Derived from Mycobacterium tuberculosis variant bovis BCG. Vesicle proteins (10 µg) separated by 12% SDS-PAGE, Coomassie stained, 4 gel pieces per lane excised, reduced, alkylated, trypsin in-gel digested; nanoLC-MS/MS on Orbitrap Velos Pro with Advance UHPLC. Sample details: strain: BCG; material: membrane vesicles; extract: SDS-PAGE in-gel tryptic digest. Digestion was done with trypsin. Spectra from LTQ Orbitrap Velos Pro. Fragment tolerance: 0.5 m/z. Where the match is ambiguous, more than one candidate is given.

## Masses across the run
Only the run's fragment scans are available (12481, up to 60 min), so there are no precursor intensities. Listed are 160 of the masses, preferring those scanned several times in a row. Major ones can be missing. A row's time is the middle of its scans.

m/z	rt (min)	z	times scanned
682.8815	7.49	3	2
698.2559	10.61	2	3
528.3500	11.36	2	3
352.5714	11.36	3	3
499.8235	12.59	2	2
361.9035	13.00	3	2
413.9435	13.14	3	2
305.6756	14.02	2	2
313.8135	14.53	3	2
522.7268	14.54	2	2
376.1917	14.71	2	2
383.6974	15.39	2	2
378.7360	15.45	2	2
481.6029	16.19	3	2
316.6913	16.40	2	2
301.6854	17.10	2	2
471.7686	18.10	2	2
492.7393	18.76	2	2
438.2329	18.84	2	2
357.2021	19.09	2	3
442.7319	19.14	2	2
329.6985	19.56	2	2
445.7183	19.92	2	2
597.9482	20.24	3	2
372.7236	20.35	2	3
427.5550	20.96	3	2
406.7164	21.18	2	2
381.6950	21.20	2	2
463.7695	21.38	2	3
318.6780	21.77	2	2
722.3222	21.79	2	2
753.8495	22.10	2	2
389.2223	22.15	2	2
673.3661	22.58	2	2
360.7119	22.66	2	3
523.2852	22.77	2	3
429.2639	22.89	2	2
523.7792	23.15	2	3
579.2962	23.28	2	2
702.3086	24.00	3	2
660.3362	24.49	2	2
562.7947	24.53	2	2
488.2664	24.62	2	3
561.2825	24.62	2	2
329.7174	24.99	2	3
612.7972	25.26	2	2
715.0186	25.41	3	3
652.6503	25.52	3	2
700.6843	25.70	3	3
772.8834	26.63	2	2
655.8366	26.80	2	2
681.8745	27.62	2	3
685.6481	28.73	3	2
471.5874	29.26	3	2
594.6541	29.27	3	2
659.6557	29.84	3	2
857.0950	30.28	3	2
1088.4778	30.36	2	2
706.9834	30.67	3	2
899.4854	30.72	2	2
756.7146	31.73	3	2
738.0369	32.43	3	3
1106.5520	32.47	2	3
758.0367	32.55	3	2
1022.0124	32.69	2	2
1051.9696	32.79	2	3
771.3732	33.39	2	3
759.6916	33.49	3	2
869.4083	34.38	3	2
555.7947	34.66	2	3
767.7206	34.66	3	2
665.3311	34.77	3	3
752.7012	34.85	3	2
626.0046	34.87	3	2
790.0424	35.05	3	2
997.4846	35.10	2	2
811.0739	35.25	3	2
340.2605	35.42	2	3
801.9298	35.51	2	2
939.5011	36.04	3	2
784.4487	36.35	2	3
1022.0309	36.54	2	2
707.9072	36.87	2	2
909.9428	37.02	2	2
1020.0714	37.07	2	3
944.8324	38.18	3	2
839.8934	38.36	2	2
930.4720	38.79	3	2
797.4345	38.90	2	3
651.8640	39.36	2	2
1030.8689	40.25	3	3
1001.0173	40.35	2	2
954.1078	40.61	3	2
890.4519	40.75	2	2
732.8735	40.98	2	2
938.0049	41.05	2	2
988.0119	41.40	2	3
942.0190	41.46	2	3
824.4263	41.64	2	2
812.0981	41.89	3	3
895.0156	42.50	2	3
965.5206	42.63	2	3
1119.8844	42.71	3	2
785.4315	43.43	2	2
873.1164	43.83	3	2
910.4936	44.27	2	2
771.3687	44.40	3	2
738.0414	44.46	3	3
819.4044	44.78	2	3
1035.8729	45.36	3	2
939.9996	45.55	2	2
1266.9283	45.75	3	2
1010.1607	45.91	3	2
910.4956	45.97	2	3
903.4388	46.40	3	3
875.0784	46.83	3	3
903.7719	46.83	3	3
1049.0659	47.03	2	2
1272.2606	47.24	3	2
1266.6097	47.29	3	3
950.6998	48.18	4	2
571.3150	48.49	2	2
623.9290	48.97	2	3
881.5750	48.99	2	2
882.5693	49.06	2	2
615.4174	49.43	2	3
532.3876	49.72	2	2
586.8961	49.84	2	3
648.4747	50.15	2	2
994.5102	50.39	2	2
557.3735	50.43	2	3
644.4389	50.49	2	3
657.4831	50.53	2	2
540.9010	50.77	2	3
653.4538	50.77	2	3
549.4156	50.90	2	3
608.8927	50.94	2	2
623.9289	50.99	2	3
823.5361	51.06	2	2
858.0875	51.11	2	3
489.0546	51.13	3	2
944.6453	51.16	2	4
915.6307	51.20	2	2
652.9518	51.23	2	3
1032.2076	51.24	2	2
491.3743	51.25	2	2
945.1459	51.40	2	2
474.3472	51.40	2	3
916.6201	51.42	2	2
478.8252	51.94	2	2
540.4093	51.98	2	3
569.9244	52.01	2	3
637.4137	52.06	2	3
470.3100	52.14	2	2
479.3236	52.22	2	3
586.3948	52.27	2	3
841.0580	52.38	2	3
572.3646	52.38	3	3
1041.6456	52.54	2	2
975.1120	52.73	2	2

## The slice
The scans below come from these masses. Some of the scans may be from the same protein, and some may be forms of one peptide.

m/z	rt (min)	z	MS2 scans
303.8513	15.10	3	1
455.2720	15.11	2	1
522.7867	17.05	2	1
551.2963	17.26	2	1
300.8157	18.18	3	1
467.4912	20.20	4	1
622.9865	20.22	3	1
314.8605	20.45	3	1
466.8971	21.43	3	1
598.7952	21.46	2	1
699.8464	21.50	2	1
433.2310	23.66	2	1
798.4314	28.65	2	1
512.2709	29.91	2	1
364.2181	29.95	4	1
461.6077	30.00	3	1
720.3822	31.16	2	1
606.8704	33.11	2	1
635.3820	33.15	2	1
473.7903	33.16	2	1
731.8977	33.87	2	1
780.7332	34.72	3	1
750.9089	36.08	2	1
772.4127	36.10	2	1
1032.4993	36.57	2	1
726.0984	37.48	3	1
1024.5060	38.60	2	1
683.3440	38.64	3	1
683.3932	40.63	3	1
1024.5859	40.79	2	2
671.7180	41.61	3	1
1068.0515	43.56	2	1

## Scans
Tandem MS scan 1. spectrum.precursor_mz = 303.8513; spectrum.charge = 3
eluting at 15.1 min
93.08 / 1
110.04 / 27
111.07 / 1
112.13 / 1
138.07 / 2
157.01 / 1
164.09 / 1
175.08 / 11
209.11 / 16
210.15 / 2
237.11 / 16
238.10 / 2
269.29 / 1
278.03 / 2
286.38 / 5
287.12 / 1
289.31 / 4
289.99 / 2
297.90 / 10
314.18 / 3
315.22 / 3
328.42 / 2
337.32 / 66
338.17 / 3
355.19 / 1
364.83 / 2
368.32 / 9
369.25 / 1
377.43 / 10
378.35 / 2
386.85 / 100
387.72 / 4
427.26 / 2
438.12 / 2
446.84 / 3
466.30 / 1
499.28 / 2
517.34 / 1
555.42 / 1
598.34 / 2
Potential peptides:
- HVTQLRR: 99%
Ion assignments: 175.08 (y1 +R) | 337.32 (y5++) | 386.85 (y6++ +V) | 237.11 (b2 +HV) | 368.32 (b6++) | 314.18 (y2-NH3) | 427.26 (y3-NH3) | 209.11 (a2) | 297.90 (p-H2O+++) | 110.04 (immonium H)

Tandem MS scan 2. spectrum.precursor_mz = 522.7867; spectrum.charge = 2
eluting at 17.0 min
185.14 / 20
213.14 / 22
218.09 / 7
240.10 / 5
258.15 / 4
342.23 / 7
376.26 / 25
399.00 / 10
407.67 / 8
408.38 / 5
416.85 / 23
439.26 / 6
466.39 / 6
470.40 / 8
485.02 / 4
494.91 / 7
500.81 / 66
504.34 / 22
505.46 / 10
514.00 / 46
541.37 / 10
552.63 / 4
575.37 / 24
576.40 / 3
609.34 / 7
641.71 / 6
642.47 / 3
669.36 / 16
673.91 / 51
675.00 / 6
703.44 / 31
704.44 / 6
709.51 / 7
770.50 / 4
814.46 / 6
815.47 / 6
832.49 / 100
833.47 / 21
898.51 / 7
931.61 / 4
Potential peptides:
- LVEQAQTQK: 99%
Ion assignments: 376.26 (y3 +TQK) | 504.34 (y4 +Q) | 575.37 (y5 +A) | 703.44 (y6 +Q) | 832.49 (y7 +E) | 416.85 (y7++) | 931.61 (y8 +V) | 466.39 (y8++) | 213.14 (b2 +LV) | 342.23 (b3 +E) | 470.40 (b4 +Q) | 541.37 (b5 +A) | 669.36 (b6 +Q) | 770.50 (b7 +T) | 898.51 (b8 +Q) | 258.15 (y2-NH3) | 814.46 (y7-H2O) | 815.47 (y7-NH3) | 407.67 (y7-H2O++) | 185.14 (a2) | 514.00 (p-H2O++) | 505.46 (y4 isotope) | 576.40 (y5 isotope) | 704.44 (y6 isotope) | 833.47 (y7 isotope)

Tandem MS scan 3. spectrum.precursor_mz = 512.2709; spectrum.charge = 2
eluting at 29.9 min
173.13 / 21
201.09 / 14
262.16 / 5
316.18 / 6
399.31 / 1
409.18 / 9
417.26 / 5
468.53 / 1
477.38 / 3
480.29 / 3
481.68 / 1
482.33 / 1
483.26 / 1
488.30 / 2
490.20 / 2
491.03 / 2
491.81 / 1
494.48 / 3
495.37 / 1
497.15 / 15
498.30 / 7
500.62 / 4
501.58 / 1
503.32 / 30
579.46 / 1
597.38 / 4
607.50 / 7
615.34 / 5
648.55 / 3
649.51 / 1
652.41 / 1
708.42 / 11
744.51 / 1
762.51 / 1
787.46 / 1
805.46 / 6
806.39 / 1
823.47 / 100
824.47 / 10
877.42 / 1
Potential peptides:
- SIDTVVFDK: 99%
Ion assignments: 262.16 (y2 +DK) | 409.18 (y3 +F) | 607.50 (y5 +VV) | 708.42 (y6 +T) | 823.47 (y7 +D) | 201.09 (b2 +SI) | 316.18 (b3 +D) | 417.26 (b4 +T) | 615.34 (b6 +VV) | 877.42 (b8 +FD) | 490.20 (y4-H2O) | 805.46 (y7-H2O) | 597.38 (b6-H2O) | 173.13 (a2) | 503.32 (p-H2O++) | 824.47 (y7 isotope)

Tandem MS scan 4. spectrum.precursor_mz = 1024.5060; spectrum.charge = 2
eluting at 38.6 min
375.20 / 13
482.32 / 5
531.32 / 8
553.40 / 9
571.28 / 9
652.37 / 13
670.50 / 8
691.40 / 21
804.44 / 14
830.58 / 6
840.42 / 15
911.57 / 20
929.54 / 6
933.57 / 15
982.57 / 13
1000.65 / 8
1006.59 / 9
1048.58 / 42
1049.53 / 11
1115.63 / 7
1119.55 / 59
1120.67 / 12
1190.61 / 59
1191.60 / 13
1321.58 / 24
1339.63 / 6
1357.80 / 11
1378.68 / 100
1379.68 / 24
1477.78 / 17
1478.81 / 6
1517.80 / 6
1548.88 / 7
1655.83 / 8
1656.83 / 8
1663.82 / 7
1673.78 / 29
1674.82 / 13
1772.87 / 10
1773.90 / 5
Potential peptides:
- VATIDAVGMAADELC(+57.02)GVVEK: 99%
Ion assignments: 375.20 (y3 +VEK) | 531.32 (y5 +GV) | 691.40 (y6 +C(+57.02)) | 804.44 (y7 +L) | 933.57 (y8 +E) | 1048.58 (y9 +D) | 1119.55 (y10 +A) | 1190.61 (y11 +A) | 1321.58 (y12 +M) | 1378.68 (y13 +G) | 1477.78 (y14 +V) | 1548.88 (y15 +A) | 1663.82 (y16 +D) | 571.28 (b6) | 670.50 (b7 +V) | 929.54 (b10 +GMA) | 1000.65 (b11 +A) | 1115.63 (b12 +D) | 1357.80 (b14 +EL) | 1517.80 (b15 +C(+57.02)) | 1673.78 (b17 +GV) | 1772.87 (b18 +V) | 482.32 (b5-H2O) | 553.40 (b6-H2O) | 652.37 (b7-H2O) | 840.42 (b9-H2O) | 911.57 (b10-H2O) | 982.57 (b11-H2O) | 1339.63 (b14-H2O) | 1655.83 (b17-H2O) | 830.58 (a9) | 1049.53 (y9 isotope) | 1120.67 (y10 isotope) | 1191.60 (y11 isotope) | 1379.68 (y13 isotope) | 1478.81 (y14 isotope) | 1656.83 (b17-H2O isotope) | 1674.82 (b17 isotope) | 1773.90 (b18 isotope)

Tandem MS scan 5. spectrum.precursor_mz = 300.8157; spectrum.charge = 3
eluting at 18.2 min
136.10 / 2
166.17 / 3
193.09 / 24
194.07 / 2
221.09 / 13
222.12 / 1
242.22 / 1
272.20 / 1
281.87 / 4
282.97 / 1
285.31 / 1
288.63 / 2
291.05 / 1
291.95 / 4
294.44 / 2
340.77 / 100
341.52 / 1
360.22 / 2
Potential peptides:
- GYAYDRR: 85%
Ion assignments: 166.17 (y2++ +RR) | 340.77 (y5++ +AYD) | 281.87 (y6+++ +Y) | 221.09 (b2 +GY) | 291.95 (b3 +A) | 193.09 (a2)

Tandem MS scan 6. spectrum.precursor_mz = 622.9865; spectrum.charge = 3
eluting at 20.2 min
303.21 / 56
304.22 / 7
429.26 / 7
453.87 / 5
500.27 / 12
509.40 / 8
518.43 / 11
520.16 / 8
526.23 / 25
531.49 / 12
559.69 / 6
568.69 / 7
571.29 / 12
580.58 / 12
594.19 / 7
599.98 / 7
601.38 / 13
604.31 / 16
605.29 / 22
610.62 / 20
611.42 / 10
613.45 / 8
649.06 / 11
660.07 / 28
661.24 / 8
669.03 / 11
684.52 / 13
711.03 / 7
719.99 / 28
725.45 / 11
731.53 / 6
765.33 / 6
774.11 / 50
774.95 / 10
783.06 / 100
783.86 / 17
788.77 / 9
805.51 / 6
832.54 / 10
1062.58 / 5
Potential peptides:
- AGYHAAPHTETTVLDKR: 99%
Ion assignments: 303.21 (y2 +KR) | 531.49 (y4 +LD) | 731.53 (y6 +TV) | 832.54 (y7 +T) | 1062.58 (y9 +TE) | 649.06 (y11++ +PH) | 684.52 (y12++ +A) | 719.99 (y13++ +A) | 788.77 (y14++ +H) | 526.23 (y14+++) | 580.58 (y15+++ +Y) | 429.26 (b4) | 500.27 (b5 +A) | 571.29 (b6 +A) | 805.51 (b8 +PH) | 453.87 (b9++ +T) | 518.43 (b10++ +E) | 568.69 (b11++ +T) | 669.03 (b13++ +TV) | 725.45 (b14++ +L) | 783.06 (b15++ +D) | 613.45 (y5-NH3) | 711.03 (y13-H2O++) | 509.40 (b10-H2O++) | 660.07 (b13-H2O++) | 774.11 (b15-H2O++)

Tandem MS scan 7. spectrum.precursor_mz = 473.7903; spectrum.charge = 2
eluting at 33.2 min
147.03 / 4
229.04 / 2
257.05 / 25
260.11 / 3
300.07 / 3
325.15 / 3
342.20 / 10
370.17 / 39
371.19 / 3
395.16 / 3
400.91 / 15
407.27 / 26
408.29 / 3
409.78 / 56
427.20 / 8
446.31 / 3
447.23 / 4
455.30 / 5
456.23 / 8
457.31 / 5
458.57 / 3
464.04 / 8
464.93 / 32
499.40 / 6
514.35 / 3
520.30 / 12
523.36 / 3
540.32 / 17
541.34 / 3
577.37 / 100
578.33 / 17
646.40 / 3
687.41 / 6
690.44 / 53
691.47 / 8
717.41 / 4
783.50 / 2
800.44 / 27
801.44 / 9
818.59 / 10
Potential peptides:
- GAQLGIFIK: 65%
- GAQLGIFLK: 35%
The I/L forms fit the peaks equally well.
Ion assignments, assuming the first: 147.03 (y1 +K) | 260.11 (y2 +I) | 407.27 (y3 +F) | 520.30 (y4 +I) | 577.37 (y5 +G) | 690.44 (y6 +L) | 818.59 (y7 +Q) | 409.78 (y7++) | 257.05 (b3 +GAQ) | 370.17 (b4 +L) | 427.20 (b5 +G) | 540.32 (b6 +I) | 687.41 (b7 +F) | 800.44 (b8 +I) | 523.36 (b6-NH3) | 783.50 (b8-NH3) | 229.04 (a3) | 342.20 (a4) | 464.93 (p-H2O++) | 371.19 (b4 isotope) | 408.29 (y3 isotope) | 541.34 (b6 isotope) | 578.33 (y5 isotope) | 691.47 (y6 isotope)

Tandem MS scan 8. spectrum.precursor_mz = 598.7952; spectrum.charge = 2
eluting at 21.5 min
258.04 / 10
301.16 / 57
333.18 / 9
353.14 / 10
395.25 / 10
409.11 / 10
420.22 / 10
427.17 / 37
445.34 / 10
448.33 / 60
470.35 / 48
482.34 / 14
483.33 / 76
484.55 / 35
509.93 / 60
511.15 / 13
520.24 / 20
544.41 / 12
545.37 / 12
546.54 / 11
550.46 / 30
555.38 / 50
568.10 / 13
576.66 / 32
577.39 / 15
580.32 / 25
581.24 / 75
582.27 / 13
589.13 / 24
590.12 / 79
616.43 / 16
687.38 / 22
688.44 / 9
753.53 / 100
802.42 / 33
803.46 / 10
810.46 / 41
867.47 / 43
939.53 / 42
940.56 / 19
Potential peptides:
- PC(+57.02)HDAALVSAR: 99%
Ion assignments: 333.18 (y3 +SAR) | 545.37 (y5 +LV) | 616.43 (y6 +A) | 687.38 (y7 +A) | 802.42 (y8 +D) | 939.53 (y9 +H) | 470.35 (y9++) | 550.46 (y10++ +C(+57.02)) | 258.04 (b2 +PC(+57.02)) | 395.25 (b3 +H) | 581.24 (b5 +DA) | 590.12 (p-H2O++) | 582.27 (b5 isotope) | 688.44 (y7 isotope) | 803.46 (y8 isotope) | 940.56 (y9 isotope)

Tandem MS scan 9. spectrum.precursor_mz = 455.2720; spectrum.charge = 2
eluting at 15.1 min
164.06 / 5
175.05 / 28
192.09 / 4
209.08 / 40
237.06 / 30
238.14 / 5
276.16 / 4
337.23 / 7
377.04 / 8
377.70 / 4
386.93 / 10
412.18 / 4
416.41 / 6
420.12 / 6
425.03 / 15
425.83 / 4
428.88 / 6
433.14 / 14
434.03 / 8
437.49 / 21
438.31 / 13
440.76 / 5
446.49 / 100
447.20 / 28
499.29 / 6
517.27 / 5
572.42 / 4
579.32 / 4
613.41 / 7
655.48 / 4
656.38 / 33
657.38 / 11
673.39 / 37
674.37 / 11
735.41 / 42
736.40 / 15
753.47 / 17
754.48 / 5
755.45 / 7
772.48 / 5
Same neutral mass as scan 1, at another charge and at about the same time. Recurring here: scan 1's b2, y1, y5++ and y6++.
Potential peptides:
- HVTQLRR: 98%
Ion assignments: 175.05 (y1 +R) | 572.42 (y4 +QLR) | 673.39 (y5 +T) | 337.23 (y5++) | 772.48 (y6 +V) | 386.93 (y6++) | 237.06 (b2 +HV) | 579.32 (b5 +TQL) | 735.41 (b6 +R) | 655.48 (y5-H2O) | 656.38 (y5-NH3) | 755.45 (y6-NH3) | 209.08 (a2) | 446.49 (p-H2O++) | 447.20 (p-NH3++) | 657.38 (y5-NH3 isotope) | 674.37 (y5 isotope) | 736.40 (b6 isotope)

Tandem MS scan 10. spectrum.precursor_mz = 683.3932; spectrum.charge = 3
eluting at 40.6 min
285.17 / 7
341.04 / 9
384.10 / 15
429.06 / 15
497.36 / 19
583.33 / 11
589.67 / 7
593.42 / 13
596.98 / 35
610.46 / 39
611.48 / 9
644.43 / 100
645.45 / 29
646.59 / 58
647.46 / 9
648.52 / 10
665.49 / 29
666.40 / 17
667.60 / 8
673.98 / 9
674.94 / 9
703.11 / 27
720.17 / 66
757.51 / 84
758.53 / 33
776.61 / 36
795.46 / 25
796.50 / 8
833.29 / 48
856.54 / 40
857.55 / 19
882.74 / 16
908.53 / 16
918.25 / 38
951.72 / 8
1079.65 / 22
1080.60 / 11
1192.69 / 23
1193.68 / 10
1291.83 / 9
Potential peptides:
- NVAVLLPDGAELVIPASELK: 90%
Ion assignments: 644.43 (y6) | 757.51 (y7 +I) | 856.54 (y8 +V) | 429.06 (y8++) | 720.17 (y14++) | 776.61 (y15++ +L) | 833.29 (y16++ +L) | 882.74 (y17++ +V) | 918.25 (y18++ +A) | 285.17 (b3 +NVA) | 497.36 (b5 +VL) | 610.46 (b6 +L) | 1079.65 (b11) | 1192.69 (b12 +L) | 596.98 (b12++) | 1291.83 (b13 +V) | 646.59 (b13++) | 703.11 (b14++ +I) | 593.42 (b6-NH3) | 951.72 (b19++ or y9-H2O) | 611.48 (b6 isotope) | 645.45 (y6 isotope) | 758.53 (y7 isotope) | 857.55 (y8 isotope) | 1080.60 (b11 isotope) | 1193.68 (b12 isotope)

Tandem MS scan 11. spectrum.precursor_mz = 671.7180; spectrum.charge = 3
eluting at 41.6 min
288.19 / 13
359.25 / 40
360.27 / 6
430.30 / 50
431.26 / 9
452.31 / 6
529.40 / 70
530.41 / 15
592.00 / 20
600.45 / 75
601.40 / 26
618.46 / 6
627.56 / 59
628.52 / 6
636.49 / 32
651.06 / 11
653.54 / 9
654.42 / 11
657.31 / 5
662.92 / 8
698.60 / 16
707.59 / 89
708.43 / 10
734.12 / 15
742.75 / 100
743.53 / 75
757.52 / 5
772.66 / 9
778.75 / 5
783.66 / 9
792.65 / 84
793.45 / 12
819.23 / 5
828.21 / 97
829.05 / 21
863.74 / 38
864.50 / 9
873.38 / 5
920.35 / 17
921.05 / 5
Potential peptides:
- AALTIADTLKDSAAAAVAALR: 99%
Ion assignments: 288.19 (y2 +LR) | 359.25 (y3 +A) | 430.30 (y4 +A) | 529.40 (y5 +V) | 600.45 (y6 +A) | 772.66 (y16++) | 757.52 (b8) | 636.49 (b13++) | 707.59 (b15++ +AA) | 742.75 (b16++ +A) | 792.65 (b17++ +V) | 828.21 (b18++ +A) | 863.74 (b19++ +A) | 920.35 (b20++ +L) | 653.54 (y7-H2O) | 654.42 (y7-NH3) | 452.31 (b5-H2O) | 592.00 (b12-H2O++) | 627.56 (b13-H2O++) | 662.92 (b14-H2O++) | 698.60 (b15-H2O++) | 734.12 (b16-H2O++) | 783.66 (b17-H2O++) | 819.23 (b18-H2O++) | 360.27 (y3 isotope) | 431.26 (y4 isotope) | 530.41 (y5 isotope) | 601.40 (y6 isotope)

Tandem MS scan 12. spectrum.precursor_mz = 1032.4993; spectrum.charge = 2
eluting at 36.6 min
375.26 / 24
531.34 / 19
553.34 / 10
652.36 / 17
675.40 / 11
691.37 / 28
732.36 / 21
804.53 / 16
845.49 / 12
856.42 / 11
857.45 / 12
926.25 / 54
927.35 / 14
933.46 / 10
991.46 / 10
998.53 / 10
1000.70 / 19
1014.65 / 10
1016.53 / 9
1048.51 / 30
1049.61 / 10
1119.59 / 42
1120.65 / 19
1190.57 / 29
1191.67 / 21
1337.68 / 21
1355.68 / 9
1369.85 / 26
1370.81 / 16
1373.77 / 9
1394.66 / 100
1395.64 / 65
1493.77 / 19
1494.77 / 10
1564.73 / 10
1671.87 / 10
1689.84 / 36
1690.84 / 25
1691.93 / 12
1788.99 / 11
Against scan 4, the neutral mass is about 15.99 Da heavier. The peaks in common include scan 4's y3, y5, y6, y7, y8, y9, y10 and y11. Moved by the same mass: that scan's b11 to 1016.53, b14 to 1373.77, b17 to 1689.84, b18 to 1788.99, y12 to 1337.68.
Potential peptides:
- VATIDAVGM(+15.99)AADELC(+57.02)GVVEK: 99%
Ion assignments: 375.26 (y3 +VEK) | 531.34 (y5 +GV) | 691.37 (y6 +C(+57.02)) | 804.53 (y7 +L) | 933.46 (y8 +E) | 1048.51 (y9 +D) | 1119.59 (y10 +A) | 1190.57 (y11 +A) | 1337.68 (y12 +M(+15.99)) | 1394.66 (y13 +G) | 1493.77 (y14 +V) | 1564.73 (y15 +A) | 1016.53 (b11) | 1373.77 (b14 +DEL) | 1689.84 (b17 +C(+57.02)GV) | 1788.99 (b18 +V) | 553.34 (b6-H2O) | 652.36 (b7-H2O) | 856.42 (b9-H2O) | 857.45 (b9-NH3) | 998.53 (b11-H2O) | 1355.68 (b14-H2O) | 1671.87 (b17-H2O) | 1049.61 (y9 isotope) | 1120.65 (y10 isotope) | 1191.67 (y11 isotope) | 1395.64 (y13 isotope) | 1494.77 (y14 isotope) | 1690.84 (b17 isotope)

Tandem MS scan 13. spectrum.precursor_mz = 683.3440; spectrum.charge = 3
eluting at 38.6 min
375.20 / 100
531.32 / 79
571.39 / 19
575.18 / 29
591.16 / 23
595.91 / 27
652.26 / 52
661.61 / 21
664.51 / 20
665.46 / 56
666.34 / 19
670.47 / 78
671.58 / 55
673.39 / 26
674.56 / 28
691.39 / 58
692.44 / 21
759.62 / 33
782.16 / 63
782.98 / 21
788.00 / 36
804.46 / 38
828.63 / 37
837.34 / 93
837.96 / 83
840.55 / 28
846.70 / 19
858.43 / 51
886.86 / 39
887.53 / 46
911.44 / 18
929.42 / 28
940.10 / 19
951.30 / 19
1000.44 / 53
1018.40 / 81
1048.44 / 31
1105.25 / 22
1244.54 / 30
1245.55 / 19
The same neutral mass as scan 4, in a different charge state and at about the same time. Shared peaks include scan 4's b6, b10, b11, y3, y5, y6, y7 and y9.
Potential peptides:
- VATIDAVGMAADELC(+57.02)GVVEK: 99%
Ion assignments: 375.20 (y3 +VEK) | 531.32 (y5 +GV) | 691.39 (y6 +C(+57.02)) | 804.46 (y7 +L) | 1048.44 (y9 +DE) | 595.91 (y11++ +AA) | 661.61 (y12++ +M) | 571.39 (b6) | 858.43 (b9 +VGM) | 929.42 (b10 +A) | 1000.44 (b11 +A) | 1244.54 (b13 +DE) | 759.62 (b15++ +LC(+57.02)) | 788.00 (b16++ +G) | 837.34 (b17++ +V) | 886.86 (b18++ +V) | 951.30 (b19++ +E) | 673.39 (y6-H2O) | 911.44 (b10-H2O) | 828.63 (b17-H2O++) | 670.47 (b14-H2O++ or b7) | 692.44 (y6 isotope) | 1245.55 (b13 isotope)

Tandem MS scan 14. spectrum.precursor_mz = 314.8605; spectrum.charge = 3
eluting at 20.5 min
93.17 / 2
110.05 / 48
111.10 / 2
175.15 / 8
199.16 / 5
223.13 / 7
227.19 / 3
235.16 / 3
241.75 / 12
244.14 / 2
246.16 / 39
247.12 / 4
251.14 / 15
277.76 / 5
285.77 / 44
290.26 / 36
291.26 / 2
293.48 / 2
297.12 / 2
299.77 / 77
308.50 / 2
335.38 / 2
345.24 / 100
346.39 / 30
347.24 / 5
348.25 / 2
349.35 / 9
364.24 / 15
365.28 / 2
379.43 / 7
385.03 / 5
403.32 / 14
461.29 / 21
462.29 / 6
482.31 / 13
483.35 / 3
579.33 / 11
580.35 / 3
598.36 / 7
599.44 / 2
Potential peptides:
- HLLPHVAR: 99%
Ion assignments: 175.15 (y1 +R) | 246.16 (y2 +A) | 345.24 (y3 +V) | 482.31 (y4 +H) | 241.75 (y4++) | 579.33 (y5 +P) | 290.26 (y5++) | 403.32 (y7++ +LL) | 251.14 (b2 +HL) | 364.24 (b3 +L) | 461.29 (b4 +P) | 598.36 (b5 +H) | 299.77 (b5++) | 349.35 (b6++ +V) | 223.13 (a2) | 110.05 (immonium H) | 365.28 (b3 isotope) | 462.29 (b4 isotope) | 483.35 (y4 isotope) | 599.44 (b5 isotope)

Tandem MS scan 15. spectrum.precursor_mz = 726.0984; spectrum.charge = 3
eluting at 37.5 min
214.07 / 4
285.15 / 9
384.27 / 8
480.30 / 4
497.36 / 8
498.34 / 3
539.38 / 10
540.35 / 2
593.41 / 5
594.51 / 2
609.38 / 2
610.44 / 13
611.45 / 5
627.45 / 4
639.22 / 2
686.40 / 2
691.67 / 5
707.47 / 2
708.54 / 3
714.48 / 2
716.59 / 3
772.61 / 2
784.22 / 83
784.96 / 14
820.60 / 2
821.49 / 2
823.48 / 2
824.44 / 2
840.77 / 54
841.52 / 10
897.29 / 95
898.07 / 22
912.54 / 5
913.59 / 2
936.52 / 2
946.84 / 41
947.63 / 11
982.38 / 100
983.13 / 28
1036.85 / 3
Against scan 10, the neutral mass is about 128.12 Da heavier. The peaks in common include scan 10's b3, b5 and b6. Moved by the same mass, divided by the ion's charge: scan 10's y6 to 772.61 (y7 here), y14++ to 784.22 (y15++ here), y15++ to 840.77 (y16++ here), y16++ to 897.29 (y17++ here), y17++ to 946.84 (y18++ here).
Potential peptides:
- NVAVLLPDGAELVIPASELKK: 90%
Ion assignments: 772.61 (y7) | 784.22 (y15++) | 840.77 (y16++ +L) | 897.29 (y17++ +L) | 946.84 (y18++ +V) | 982.38 (y19++ +A) | 214.07 (b2 +NV) | 285.15 (b3 +A) | 384.27 (b4 +V) | 497.36 (b5 +L) | 610.44 (b6 +L) | 707.47 (b7 +P) | 480.30 (b5-NH3) | 593.41 (b6-NH3) | 821.49 (b17-H2O++) | 498.34 (b5 isotope) | 594.51 (b6-NH3 isotope) | 611.45 (b6 isotope)

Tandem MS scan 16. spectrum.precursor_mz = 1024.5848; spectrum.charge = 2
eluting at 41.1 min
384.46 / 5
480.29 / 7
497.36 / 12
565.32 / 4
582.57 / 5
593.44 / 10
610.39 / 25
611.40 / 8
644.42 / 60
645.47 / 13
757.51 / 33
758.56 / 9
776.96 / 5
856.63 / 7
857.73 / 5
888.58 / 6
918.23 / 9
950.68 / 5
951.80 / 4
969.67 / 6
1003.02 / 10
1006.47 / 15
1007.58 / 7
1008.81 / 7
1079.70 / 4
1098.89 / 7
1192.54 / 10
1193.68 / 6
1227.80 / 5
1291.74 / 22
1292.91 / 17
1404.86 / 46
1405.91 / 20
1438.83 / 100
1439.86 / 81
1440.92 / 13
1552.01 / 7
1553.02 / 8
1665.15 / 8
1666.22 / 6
The same neutral mass as scan 10, at another charge and at about the same time. Recurring here: that scan's b6, b11, b12, b13, y6, y7, y8 and y18++.
Potential peptides:
- NVAVLLPDGAELVIPASELK: 90%
Ion assignments: 644.42 (y6) | 757.51 (y7 +I) | 856.63 (y8 +V) | 969.67 (y9 +L) | 1438.83 (y14) | 1552.01 (y15 +L) | 1665.15 (y16 +L) | 918.23 (y18++ +AV) | 384.46 (b4) | 497.36 (b5 +L) | 610.39 (b6 +L) | 950.68 (b10) | 1079.70 (b11 +E) | 1192.54 (b12 +L) | 1291.74 (b13 +V) | 1404.86 (b14 +I) | 480.29 (b5-NH3) | 593.44 (b6-NH3) | 582.57 (a6) | 611.40 (b6 isotope) | 645.47 (y6 isotope) | 758.56 (y7 isotope) | 1193.68 (b12 isotope) | 1292.91 (b13 isotope) | 1405.91 (b14 isotope) | 1439.86 (y14 isotope) | 1553.02 (y15 isotope) | 1666.22 (y16 isotope)

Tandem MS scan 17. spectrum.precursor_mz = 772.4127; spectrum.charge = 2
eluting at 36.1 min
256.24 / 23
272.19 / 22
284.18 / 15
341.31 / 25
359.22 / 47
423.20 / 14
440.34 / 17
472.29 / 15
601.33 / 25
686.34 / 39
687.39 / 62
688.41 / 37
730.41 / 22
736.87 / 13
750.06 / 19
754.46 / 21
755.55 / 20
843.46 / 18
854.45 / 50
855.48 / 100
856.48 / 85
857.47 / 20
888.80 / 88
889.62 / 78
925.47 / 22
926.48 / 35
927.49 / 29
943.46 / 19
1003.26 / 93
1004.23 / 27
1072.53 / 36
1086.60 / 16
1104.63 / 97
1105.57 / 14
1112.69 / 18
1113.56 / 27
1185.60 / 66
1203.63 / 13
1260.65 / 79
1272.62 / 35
Potential peptides:
- (+57.02)-LLGVTC(+57.02)LEELSPR: 85%
Ion assignments: 272.19 (y2 +PR) | 359.22 (y3 +S) | 472.29 (y4 +L) | 601.33 (y5 +E) | 730.41 (y6 +E) | 843.46 (y7 +L) | 1104.63 (y9 +TC(+57.02)) | 1203.63 (y10 +V) | 1260.65 (y11 +G) | 687.39 (y12++ +L) | 284.18 (b2 +(+57.02)-LL) | 341.31 (b3 +G) | 440.34 (b4 +V) | 943.46 (b8) | 1072.53 (b9 +E) | 1185.60 (b10 +L) | 1272.62 (b11 +S) | 1086.60 (y9-H2O) | 925.47 (b8-H2O) | 256.24 (a2) | 1105.57 (y9 isotope)

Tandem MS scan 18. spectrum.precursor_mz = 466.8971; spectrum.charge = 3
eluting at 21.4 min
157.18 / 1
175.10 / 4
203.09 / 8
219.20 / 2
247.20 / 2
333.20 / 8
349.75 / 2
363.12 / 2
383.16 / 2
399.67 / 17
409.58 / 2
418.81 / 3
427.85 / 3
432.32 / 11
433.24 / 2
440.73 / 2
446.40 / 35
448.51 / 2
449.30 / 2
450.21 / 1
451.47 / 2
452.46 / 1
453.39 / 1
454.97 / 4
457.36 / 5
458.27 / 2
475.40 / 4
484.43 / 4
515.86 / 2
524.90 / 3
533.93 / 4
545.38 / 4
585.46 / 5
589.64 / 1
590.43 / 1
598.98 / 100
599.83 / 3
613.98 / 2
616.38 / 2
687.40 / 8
Compared with scan 8, this peptide measures about 202.09 Da heavier. Recurring here: that scan's y3, y5, y6 and y7.
Potential peptides:
- TTPC(+57.02)HDAALVSAR: 99%
Ion assignments: 333.20 (y3 +SAR) | 432.32 (y4 +V) | 545.38 (y5 +L) | 616.38 (y6 +A) | 687.40 (y7 +A) | 598.98 (y11++) | 399.67 (y11+++) | 203.09 (b2 +TT) | 484.43 (b9++) | 533.93 (b10++ +V) | 433.24 (y4 isotope)

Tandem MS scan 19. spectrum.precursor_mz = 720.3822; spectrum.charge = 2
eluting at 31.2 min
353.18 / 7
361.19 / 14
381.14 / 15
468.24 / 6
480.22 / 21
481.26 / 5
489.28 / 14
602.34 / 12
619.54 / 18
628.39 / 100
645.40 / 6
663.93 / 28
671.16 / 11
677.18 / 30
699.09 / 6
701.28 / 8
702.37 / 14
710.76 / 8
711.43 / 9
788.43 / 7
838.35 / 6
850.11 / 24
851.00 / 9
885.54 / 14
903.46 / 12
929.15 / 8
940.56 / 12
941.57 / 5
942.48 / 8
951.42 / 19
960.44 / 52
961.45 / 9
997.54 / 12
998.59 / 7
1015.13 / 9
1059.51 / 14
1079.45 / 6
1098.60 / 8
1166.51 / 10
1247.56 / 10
Potential peptides:
- (+42.01)-AAPVVGDADLQSVR: 99%
Ion assignments: 361.19 (y3 +SVR) | 489.28 (y4 +Q) | 602.34 (y5 +L) | 788.43 (y7 +AD) | 903.46 (y8 +D) | 960.44 (y9 +G) | 1059.51 (y10 +V) | 628.39 (y12++ +PV) | 663.93 (y13++ +A) | 381.14 (b4) | 480.22 (b5 +V) | 838.35 (b9) | 951.42 (b10 +L) | 1079.45 (b11 +Q) | 1166.51 (b12 +S) | 942.48 (y9-H2O) | 619.54 (y12-H2O++) | 1247.56 (b13-H2O) | 353.18 (a4) | 711.43 (p-H2O++) | 481.26 (b5 isotope) | 961.45 (y9 isotope)

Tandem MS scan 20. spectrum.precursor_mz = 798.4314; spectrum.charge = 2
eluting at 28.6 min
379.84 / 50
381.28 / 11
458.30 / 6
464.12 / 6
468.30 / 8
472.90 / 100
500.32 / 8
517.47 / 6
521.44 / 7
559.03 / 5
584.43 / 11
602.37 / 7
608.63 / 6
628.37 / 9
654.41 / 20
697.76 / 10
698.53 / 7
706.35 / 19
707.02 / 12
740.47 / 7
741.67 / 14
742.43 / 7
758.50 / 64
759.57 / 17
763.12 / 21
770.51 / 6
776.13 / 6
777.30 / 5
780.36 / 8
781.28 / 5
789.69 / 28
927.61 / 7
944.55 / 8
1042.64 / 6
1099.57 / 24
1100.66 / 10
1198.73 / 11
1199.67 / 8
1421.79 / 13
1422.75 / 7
Against scan 19, this peptide measures about 156.10 Da heavier. The peaks in common include that scan's b4. Moved by the same mass: scan 19's y3 to 517.47 (y4 here), y5 to 758.50 (y6 here), y7 to 944.55 (y8 here).
Potential peptides:
- (+42.01)-AAPVVGDADLQSVRR: 99%
Ion assignments: 517.47 (y4) | 758.50 (y6 +LQ) | 944.55 (y8 +AD) | 472.90 (y8++) | 559.03 (y10++ +GD) | 608.63 (y11++ +V) | 381.28 (b4) | 1421.79 (b14) | 500.32 (y4-NH3) | 628.37 (y5-NH3) | 740.47 (y6-H2O) | 927.61 (y8-NH3) | 1042.64 (y9-NH3) | 521.44 (y9-H2O++) | 1099.57 (y10-NH3) | 1198.73 (y11-NH3) | 706.35 (y13++ or b8-NH3) | 789.69 (p-H2O++) | 759.57 (y6 isotope) | 1100.66 (y10-NH3 isotope) | 1199.67 (y11-NH3 isotope) | 1422.75 (b14 isotope)

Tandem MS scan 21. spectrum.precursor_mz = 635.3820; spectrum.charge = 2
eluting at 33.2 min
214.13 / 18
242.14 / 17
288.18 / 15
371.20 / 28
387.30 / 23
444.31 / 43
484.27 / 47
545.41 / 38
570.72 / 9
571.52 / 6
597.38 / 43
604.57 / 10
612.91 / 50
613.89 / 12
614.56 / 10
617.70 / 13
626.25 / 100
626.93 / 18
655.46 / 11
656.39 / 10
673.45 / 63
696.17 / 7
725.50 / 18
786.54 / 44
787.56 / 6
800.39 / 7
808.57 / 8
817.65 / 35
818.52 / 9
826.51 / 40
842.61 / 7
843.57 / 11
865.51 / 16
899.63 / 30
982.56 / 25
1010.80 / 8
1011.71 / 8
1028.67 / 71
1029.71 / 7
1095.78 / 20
Potential peptides:
- (+57.02)-AIEILQTGVIR: 90%
Ion assignments: 288.18 (y2 +IR) | 387.30 (y3 +V) | 444.31 (y4 +G) | 545.41 (y5 +T) | 673.45 (y6 +Q) | 786.54 (y7 +L) | 899.63 (y8 +I) | 1028.67 (y9 +E) | 242.14 (b2 +(+57.02)-AI) | 371.20 (b3 +E) | 484.27 (b4 +I) | 597.38 (b5 +L) | 725.50 (b6 +Q) | 826.51 (b7 +T) | 982.56 (b9 +GV) | 1095.78 (b10 +I) | 655.46 (y6-H2O) | 808.57 (b7-H2O) | 865.51 (b8-H2O) | 214.13 (a2) | 626.25 (p-H2O++) | 787.56 (y7 isotope) | 1029.71 (y9 isotope)

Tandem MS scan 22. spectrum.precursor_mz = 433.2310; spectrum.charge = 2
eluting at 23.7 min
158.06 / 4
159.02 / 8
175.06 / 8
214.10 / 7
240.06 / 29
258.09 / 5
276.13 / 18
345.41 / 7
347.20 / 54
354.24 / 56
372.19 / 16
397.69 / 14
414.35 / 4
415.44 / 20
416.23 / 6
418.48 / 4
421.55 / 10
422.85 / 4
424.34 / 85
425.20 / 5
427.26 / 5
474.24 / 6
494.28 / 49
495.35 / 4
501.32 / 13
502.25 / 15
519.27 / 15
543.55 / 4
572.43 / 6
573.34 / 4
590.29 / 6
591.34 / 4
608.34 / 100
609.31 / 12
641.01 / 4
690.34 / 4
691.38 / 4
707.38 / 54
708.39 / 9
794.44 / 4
Potential peptides:
- ASVNFATR: 99%
Ion assignments: 175.06 (y1 +R) | 276.13 (y2 +T) | 347.20 (y3 +A) | 494.28 (y4 +F) | 608.34 (y5 +N) | 707.38 (y6 +V) | 354.24 (y6++) | 794.44 (y7 +S) | 397.69 (y7++) | 159.02 (b2 +AS) | 372.19 (b4 +VN) | 519.27 (b5 +F) | 691.38 (b7 +AT) | 158.06 (y1-NH3) | 690.34 (y6-NH3) | 240.06 (b3-H2O) | 501.32 (b5-H2O) | 502.25 (b5-NH3) | 572.43 (b6-H2O) | 424.34 (p-H2O++) | 495.35 (y4 isotope) | 609.31 (y5 isotope) | 708.39 (y6 isotope)

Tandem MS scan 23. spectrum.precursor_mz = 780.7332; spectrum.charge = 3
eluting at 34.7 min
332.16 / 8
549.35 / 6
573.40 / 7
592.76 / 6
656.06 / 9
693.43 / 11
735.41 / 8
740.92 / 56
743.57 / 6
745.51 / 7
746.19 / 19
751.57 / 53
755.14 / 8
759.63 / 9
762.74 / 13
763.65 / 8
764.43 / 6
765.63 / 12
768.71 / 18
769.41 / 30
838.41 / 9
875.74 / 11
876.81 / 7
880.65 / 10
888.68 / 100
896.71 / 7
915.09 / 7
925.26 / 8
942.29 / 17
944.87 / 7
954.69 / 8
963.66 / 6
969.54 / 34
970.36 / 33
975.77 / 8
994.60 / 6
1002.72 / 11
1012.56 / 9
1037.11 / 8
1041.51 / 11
Potential peptides:
- TGTLTVGQLAVSTVTM(+15.99)AGSGTSER: 90%
Ion assignments: 549.35 (y5) | 693.43 (y7 +GS) | 1012.56 (y10 +TM(+15.99)A) | 735.41 (y15++) | 573.40 (b6) | 1041.51 (b11) | 896.71 (b19++) | 656.06 (b14-H2O++) | 975.77 (b21++ or y20-H2O++)

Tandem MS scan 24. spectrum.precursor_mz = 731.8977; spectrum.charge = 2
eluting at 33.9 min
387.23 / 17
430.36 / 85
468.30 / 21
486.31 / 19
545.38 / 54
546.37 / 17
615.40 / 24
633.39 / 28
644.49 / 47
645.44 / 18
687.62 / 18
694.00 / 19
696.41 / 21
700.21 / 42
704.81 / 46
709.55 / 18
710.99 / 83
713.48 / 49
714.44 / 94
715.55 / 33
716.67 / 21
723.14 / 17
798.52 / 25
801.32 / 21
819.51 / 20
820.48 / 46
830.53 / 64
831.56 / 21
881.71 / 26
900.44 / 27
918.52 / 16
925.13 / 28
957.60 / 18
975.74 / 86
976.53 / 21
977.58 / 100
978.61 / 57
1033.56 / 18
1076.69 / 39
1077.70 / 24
Potential peptides:
- GETVVFVSVDGVVR: 90%
Ion assignments: 430.36 (y4) | 545.38 (y5 +D) | 644.49 (y6 +V) | 830.53 (y8 +VS) | 977.58 (y9 +F) | 1076.69 (y10 +V) | 387.23 (b4) | 486.31 (b5 +V) | 633.39 (b6 +F) | 819.51 (b8 +VS) | 918.52 (b9 +V) | 1033.56 (b10 +D) | 468.30 (b5-H2O) | 615.40 (b6-H2O) | 714.44 (b7-H2O or y7-NH3) | 723.14 (p-H2O++) | 546.37 (y5 isotope) | 645.44 (y6 isotope) | 831.56 (y8 isotope) | 978.61 (y9 isotope) | 1077.70 (y10 isotope)

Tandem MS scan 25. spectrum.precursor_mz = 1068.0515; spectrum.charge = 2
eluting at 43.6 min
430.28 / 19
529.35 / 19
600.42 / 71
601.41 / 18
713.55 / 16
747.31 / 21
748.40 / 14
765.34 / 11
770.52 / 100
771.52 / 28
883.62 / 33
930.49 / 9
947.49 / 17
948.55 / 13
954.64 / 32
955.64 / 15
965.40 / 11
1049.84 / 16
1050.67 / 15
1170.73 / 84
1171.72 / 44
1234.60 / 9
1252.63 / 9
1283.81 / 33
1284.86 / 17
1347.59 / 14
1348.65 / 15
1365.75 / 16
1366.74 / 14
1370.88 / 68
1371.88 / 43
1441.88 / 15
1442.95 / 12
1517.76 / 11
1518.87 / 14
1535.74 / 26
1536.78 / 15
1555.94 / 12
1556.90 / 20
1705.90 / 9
Potential peptides:
- ESYAENASLTDALGIAVAALR: 99%
Ion assignments: 430.28 (y4) | 529.35 (y5 +V) | 600.42 (y6 +A) | 713.55 (y7 +I) | 770.52 (y8 +G) | 883.62 (y9 +L) | 954.64 (y10 +A) | 1170.73 (y12 +TD) | 1283.81 (y13 +L) | 1370.88 (y14 +S) | 1441.88 (y15 +A) | 1555.94 (y16 +N) | 765.34 (b7) | 965.40 (b9 +SL) | 1252.63 (b12 +TDA) | 1365.75 (b13 +L) | 1535.74 (b15 +GI) | 1705.90 (b17 +AV) | 747.31 (b7-H2O) | 947.49 (b9-H2O) | 1234.60 (b12-H2O) | 1347.59 (b13-H2O) | 1348.65 (b13-NH3) | 1517.76 (b15-H2O) | 601.41 (y6 isotope) | 771.52 (y8 isotope) | 948.55 (b9-H2O isotope) | 955.64 (y10 isotope) | 1171.72 (y12 isotope) | 1284.86 (y13 isotope) | 1366.74 (b13 isotope) | 1371.88 (y14 isotope) | 1442.95 (y15 isotope) | 1536.78 (b15 isotope)

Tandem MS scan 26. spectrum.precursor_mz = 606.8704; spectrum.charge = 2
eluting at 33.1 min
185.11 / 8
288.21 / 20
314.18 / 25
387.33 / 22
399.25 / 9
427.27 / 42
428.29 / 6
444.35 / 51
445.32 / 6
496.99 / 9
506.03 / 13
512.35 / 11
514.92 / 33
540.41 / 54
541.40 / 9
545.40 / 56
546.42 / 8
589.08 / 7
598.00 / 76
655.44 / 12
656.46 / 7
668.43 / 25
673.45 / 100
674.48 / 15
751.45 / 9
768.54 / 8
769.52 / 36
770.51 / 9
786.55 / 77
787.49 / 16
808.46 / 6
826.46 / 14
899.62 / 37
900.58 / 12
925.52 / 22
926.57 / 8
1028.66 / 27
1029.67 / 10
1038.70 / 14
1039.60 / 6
Relative to scan 21, this peptide measures about 57.02 Da lighter. Recurring here: that scan's y2, y3, y4, y5, y6, y7, y8 and y9. Moved by the same mass: that scan's b2 to 185.11, b3 to 314.18, b4 to 427.27, b5 to 540.41, b6 to 668.43.
Potential peptides:
- AIEILQTGVIR: 99%
Ion assignments: 288.21 (y2 +IR) | 387.33 (y3 +V) | 444.35 (y4 +G) | 545.40 (y5 +T) | 673.45 (y6 +Q) | 786.55 (y7 +L) | 899.62 (y8 +I) | 1028.66 (y9 +E) | 514.92 (y9++) | 185.11 (b2 +AI) | 314.18 (b3 +E) | 427.27 (b4 +I) | 540.41 (b5 +L) | 668.43 (b6 +Q) | 769.52 (b7 +T) | 826.46 (b8 +G) | 925.52 (b9 +V) | 1038.70 (b10 +I) | 655.44 (y6-H2O) | 768.54 (y7-H2O) | 506.03 (y9-H2O++) | 751.45 (b7-H2O) | 808.46 (b8-H2O) | 399.25 (a4) | 512.35 (a5) | 598.00 (p-H2O++) | 428.29 (b4 isotope) | 445.32 (y4 isotope) | 541.40 (b5 isotope) | 546.42 (y5 isotope) | 674.48 (y6 isotope) | 770.51 (b7 isotope) | 787.49 (y7 isotope) | 900.58 (y8 isotope) | 926.57 (b9 isotope) | 1029.67 (y9 isotope) | 1039.60 (b10 isotope)

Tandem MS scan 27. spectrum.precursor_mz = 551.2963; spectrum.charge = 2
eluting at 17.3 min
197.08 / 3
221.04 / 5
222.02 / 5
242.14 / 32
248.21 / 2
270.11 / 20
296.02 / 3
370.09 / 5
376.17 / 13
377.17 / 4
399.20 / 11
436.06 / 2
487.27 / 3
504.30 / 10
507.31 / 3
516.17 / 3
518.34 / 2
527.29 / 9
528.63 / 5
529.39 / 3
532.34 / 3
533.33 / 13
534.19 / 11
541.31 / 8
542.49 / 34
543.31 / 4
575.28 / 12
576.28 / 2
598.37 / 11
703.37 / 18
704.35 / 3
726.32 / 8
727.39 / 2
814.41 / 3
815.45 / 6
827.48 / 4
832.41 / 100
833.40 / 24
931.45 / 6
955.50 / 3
Relative to scan 2, this peptide measures about 57.02 Da heavier. Recurring here: scan 2's y3, y4, y5, y6, y7 and y8. Moved by the same mass: that scan's b2 to 270.11, b3 to 399.20, b4 to 527.29, b5 to 598.37, b6 to 726.32.
Potential peptides:
- (+57.02)-LVEQAQTQK: 85%
Ion assignments: 376.17 (y3 +TQK) | 504.30 (y4 +Q) | 575.28 (y5 +A) | 703.37 (y6 +Q) | 832.41 (y7 +E) | 931.45 (y8 +V) | 270.11 (b2 +(+57.02)-LV) | 399.20 (b3 +E) | 527.29 (b4 +Q) | 598.37 (b5 +A) | 726.32 (b6 +Q) | 827.48 (b7 +T) | 955.50 (b8 +Q) | 487.27 (y4-NH3) | 814.41 (y7-H2O) | 815.45 (y7-NH3) | 242.14 (a2) | 542.49 (p-H2O++) | 377.17 (y3 isotope) | 576.28 (y5 isotope) | 704.35 (y6 isotope) | 727.39 (b6 isotope) | 833.40 (y7 isotope)

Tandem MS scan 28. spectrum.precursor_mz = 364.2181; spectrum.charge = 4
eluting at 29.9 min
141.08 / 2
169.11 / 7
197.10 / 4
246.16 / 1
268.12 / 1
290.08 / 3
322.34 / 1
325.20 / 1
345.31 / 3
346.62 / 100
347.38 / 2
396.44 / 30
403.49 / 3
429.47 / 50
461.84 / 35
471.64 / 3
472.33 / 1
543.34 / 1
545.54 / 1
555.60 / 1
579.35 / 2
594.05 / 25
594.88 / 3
Potential peptides:
- APVPFHLLPHVAR: 99%
Ion assignments: 345.31 (y3 +VAR) | 579.35 (y5 +PH) | 346.62 (y6++ +L) | 594.05 (y10++) | 396.44 (y10+++) | 461.84 (y12+++ +PV) | 169.11 (b2 +AP) | 141.08 (a2) | 429.47 (y11+++ or b8-H2O++)

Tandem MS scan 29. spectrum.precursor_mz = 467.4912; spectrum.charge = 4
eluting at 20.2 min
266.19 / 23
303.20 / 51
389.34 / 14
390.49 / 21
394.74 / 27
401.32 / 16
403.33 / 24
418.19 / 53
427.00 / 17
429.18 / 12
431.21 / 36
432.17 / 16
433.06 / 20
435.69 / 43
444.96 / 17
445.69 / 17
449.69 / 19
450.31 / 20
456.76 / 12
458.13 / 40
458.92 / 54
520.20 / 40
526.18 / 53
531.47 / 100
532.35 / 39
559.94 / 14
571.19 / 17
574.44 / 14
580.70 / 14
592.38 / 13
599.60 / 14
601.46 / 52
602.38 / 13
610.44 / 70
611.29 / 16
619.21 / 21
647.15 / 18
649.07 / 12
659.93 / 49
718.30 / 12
Same neutral mass as scan 6, in a different charge state and at about the same time. The peaks in common include scan 6's b4, b6, y2, y4, y11++ and y14+++.
Potential peptides:
- AGYHAAPHTETTVLDKR: 99%
Ion assignments: 303.20 (y2 +KR) | 418.19 (y3 +D) | 531.47 (y4 +L) | 266.19 (y4++) | 649.07 (y11++) | 526.18 (y14+++ +HAA) | 429.18 (b4) | 571.19 (b6 +AA) | 403.33 (b8++ +PH) | 619.21 (b12++) | 559.94 (b11-H2O++) | 532.35 (y4 isotope)

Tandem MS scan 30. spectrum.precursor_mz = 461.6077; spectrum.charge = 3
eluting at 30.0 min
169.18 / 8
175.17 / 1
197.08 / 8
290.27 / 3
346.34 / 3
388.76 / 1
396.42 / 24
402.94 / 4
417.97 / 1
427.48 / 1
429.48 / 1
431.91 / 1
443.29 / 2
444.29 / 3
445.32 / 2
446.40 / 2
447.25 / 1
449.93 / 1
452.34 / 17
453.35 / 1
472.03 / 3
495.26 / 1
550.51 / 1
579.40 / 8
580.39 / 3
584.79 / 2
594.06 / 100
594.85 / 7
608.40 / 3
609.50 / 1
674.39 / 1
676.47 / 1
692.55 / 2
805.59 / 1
Relative to scan 28, this peptide measures about 71.04 Da lighter. Shared peaks include scan 28's y5, y10++ and y10+++.
Potential peptides:
- PVPFHLLPHVAR: 99%
Ion assignments: 579.40 (y5) | 692.55 (y6 +L) | 472.03 (y8++ +HL) | 594.06 (y10++ +PF) | 396.42 (y10+++) | 197.08 (b2 +PV) | 346.34 (b6++) | 402.94 (b7++ +L) | 169.18 (a2) | 580.39 (y5 isotope)

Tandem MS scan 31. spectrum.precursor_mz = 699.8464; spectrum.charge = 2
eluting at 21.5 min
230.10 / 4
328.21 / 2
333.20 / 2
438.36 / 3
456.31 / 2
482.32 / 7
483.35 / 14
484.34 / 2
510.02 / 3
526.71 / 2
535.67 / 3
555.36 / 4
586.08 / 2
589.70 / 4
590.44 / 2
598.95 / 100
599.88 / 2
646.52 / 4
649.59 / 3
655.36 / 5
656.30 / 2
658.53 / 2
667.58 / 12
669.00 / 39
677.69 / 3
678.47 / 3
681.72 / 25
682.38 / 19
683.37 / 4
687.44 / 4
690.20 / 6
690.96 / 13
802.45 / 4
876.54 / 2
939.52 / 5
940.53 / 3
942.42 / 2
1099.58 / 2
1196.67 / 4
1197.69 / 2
Same neutral mass as scan 18, in a different charge state and at about the same time. Shared peaks include scan 18's y3, y7 and y11++.
Potential peptides:
- TTPC(+57.02)HDAALVSAR: 99%
Ion assignments: 333.20 (y3 +SAR) | 687.44 (y7) | 802.45 (y8 +D) | 598.95 (y11++ +PC(+57.02)H) | 649.59 (y12++ +T) | 690.96 (p-H2O++)

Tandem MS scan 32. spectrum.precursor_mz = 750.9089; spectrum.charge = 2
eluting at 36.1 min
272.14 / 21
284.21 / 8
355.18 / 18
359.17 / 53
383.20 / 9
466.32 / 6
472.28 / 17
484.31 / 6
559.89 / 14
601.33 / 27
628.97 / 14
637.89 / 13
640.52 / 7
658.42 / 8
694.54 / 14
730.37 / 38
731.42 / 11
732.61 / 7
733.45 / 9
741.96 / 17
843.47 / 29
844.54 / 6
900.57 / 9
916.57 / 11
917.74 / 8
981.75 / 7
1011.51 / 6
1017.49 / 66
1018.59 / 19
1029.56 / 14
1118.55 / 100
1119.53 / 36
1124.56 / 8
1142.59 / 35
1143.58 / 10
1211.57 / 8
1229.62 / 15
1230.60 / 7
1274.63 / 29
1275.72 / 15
Compared with scan 17, this peptide measures about 43.01 Da lighter. Shared peaks include that scan's y2, y3, y4, y5, y6 and y7. Moved by the same mass: that scan's b8 to 900.57, b9 to 1029.56, b10 to 1142.59, b11 to 1229.62.
Potential peptides:
- LLGVTC(+71.04)LEELSPR: 90%
Ion assignments: 272.14 (y2 +PR) | 359.17 (y3 +S) | 472.28 (y4 +L) | 601.33 (y5 +E) | 730.37 (y6 +E) | 843.47 (y7 +L) | 1017.49 (y8 +C(+71.04)) | 1118.55 (y9 +T) | 559.89 (y9++) | 1274.63 (y11 +GV) | 637.89 (y11++) | 694.54 (y12++ +L) | 284.21 (b3 +LLG) | 383.20 (b4 +V) | 484.31 (b5 +T) | 658.42 (b6 +C(+71.04)) | 900.57 (b8 +LE) | 1029.56 (b9 +E) | 1142.59 (b10 +L) | 1229.62 (b11 +S) | 628.97 (y11-H2O++) | 466.32 (b5-H2O) | 640.52 (b6-H2O) | 1011.51 (b9-H2O) | 1124.56 (b10-H2O) | 1211.57 (b11-H2O) | 355.18 (a4) | 741.96 (p-H2O++) | 731.42 (y6 isotope) | 844.54 (y7 isotope) | 1018.59 (y8 isotope) | 1119.53 (y9 isotope) | 1143.58 (b10 isotope) | 1230.60 (b11 isotope) | 1275.72 (y11 isotope)

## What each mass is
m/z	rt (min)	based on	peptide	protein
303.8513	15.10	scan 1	HVTQLRR	lldD
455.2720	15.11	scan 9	HVTQLRR	lldD
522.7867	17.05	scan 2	LVEQAQTQK	ctpB
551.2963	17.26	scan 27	(+57.02)-LVEQAQTQK	ctpB
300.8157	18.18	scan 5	GYAYDRR	prcA
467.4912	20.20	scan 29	AGYHAAPHTETTVLDKR	ctpB
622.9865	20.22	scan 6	AGYHAAPHTETTVLDKR	ctpB
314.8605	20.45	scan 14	HLLPHVAR	lldD
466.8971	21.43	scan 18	TTPC(+57.02)HDAALVSAR	ctpB
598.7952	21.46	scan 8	PC(+57.02)HDAALVSAR	ctpB
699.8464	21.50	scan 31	TTPC(+57.02)HDAALVSAR	ctpB
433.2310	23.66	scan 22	ASVNFATR	ctpB
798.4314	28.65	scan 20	(+42.01)-AAPVVGDADLQSVRR	ctpB
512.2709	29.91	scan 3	SIDTVVFDK	ctpB
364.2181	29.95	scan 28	APVPFHLLPHVAR	lldD
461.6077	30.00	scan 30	PVPFHLLPHVAR	lldD
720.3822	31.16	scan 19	(+42.01)-AAPVVGDADLQSVR	ctpB
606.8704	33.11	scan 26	AIEILQTGVIR	lldD
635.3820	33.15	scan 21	(+57.02)-AIEILQTGVIR	lldD
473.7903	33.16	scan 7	GAQLGIFIK (I or L uncertain)	ctpB (or a close relative)
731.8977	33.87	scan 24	GETVVFVSVDGVVR	ctpB
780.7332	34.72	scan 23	TGTLTVGQLAVSTVTM(+15.99)AGSGTSER	ctpB
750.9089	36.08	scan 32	LLGVTC(+71.04)LEELSPR	lldD
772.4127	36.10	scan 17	(+57.02)-LLGVTC(+57.02)LEELSPR	lldD
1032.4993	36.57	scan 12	VATIDAVGM(+15.99)AADELC(+57.02)GVVEK	ctpB
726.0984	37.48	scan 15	NVAVLLPDGAELVIPASELKK	ctpB
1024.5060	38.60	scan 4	VATIDAVGMAADELC(+57.02)GVVEK	ctpB
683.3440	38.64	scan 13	VATIDAVGMAADELC(+57.02)GVVEK	ctpB
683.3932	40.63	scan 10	NVAVLLPDGAELVIPASELK	ctpB
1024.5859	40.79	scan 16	NVAVLLPDGAELVIPASELK	ctpB
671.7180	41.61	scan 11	AALTIADTLKDSAAAAVAALR	ctpB
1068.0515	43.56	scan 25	ESYAENASLTDALGIAVAALR	a variant or close relative of prcA

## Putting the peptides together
- Scans 1, 9, 14, 17, 21, 26, 28, 30 and 32: 6 peptides of Putative L-lactate dehydrogenase (lldD, P9WND5). These scans cover residues 309-321, 373-383 and 387-406 of its 414 residues.
- Scans 2, 3, 4, 6, 7, 8, 10, 11, 12, 13, 15, 16, 18, 19, 20, 22, 23, 24, 27, 29 and 31: 15 peptides of Cation-transporting P-type ATPase B (ctpB, P9WPT9). These scans cover residues 2-16, 45-89, 248-268, 343-351, 421-429, 439-471, 536-548 and 555-589 of its 752 residues. 1 of the peptides could also come from a close relative.
- Scans 5 and 25: 2 peptides of Proteasome subunit alpha (prcA, P9WHU1) or of its close relatives.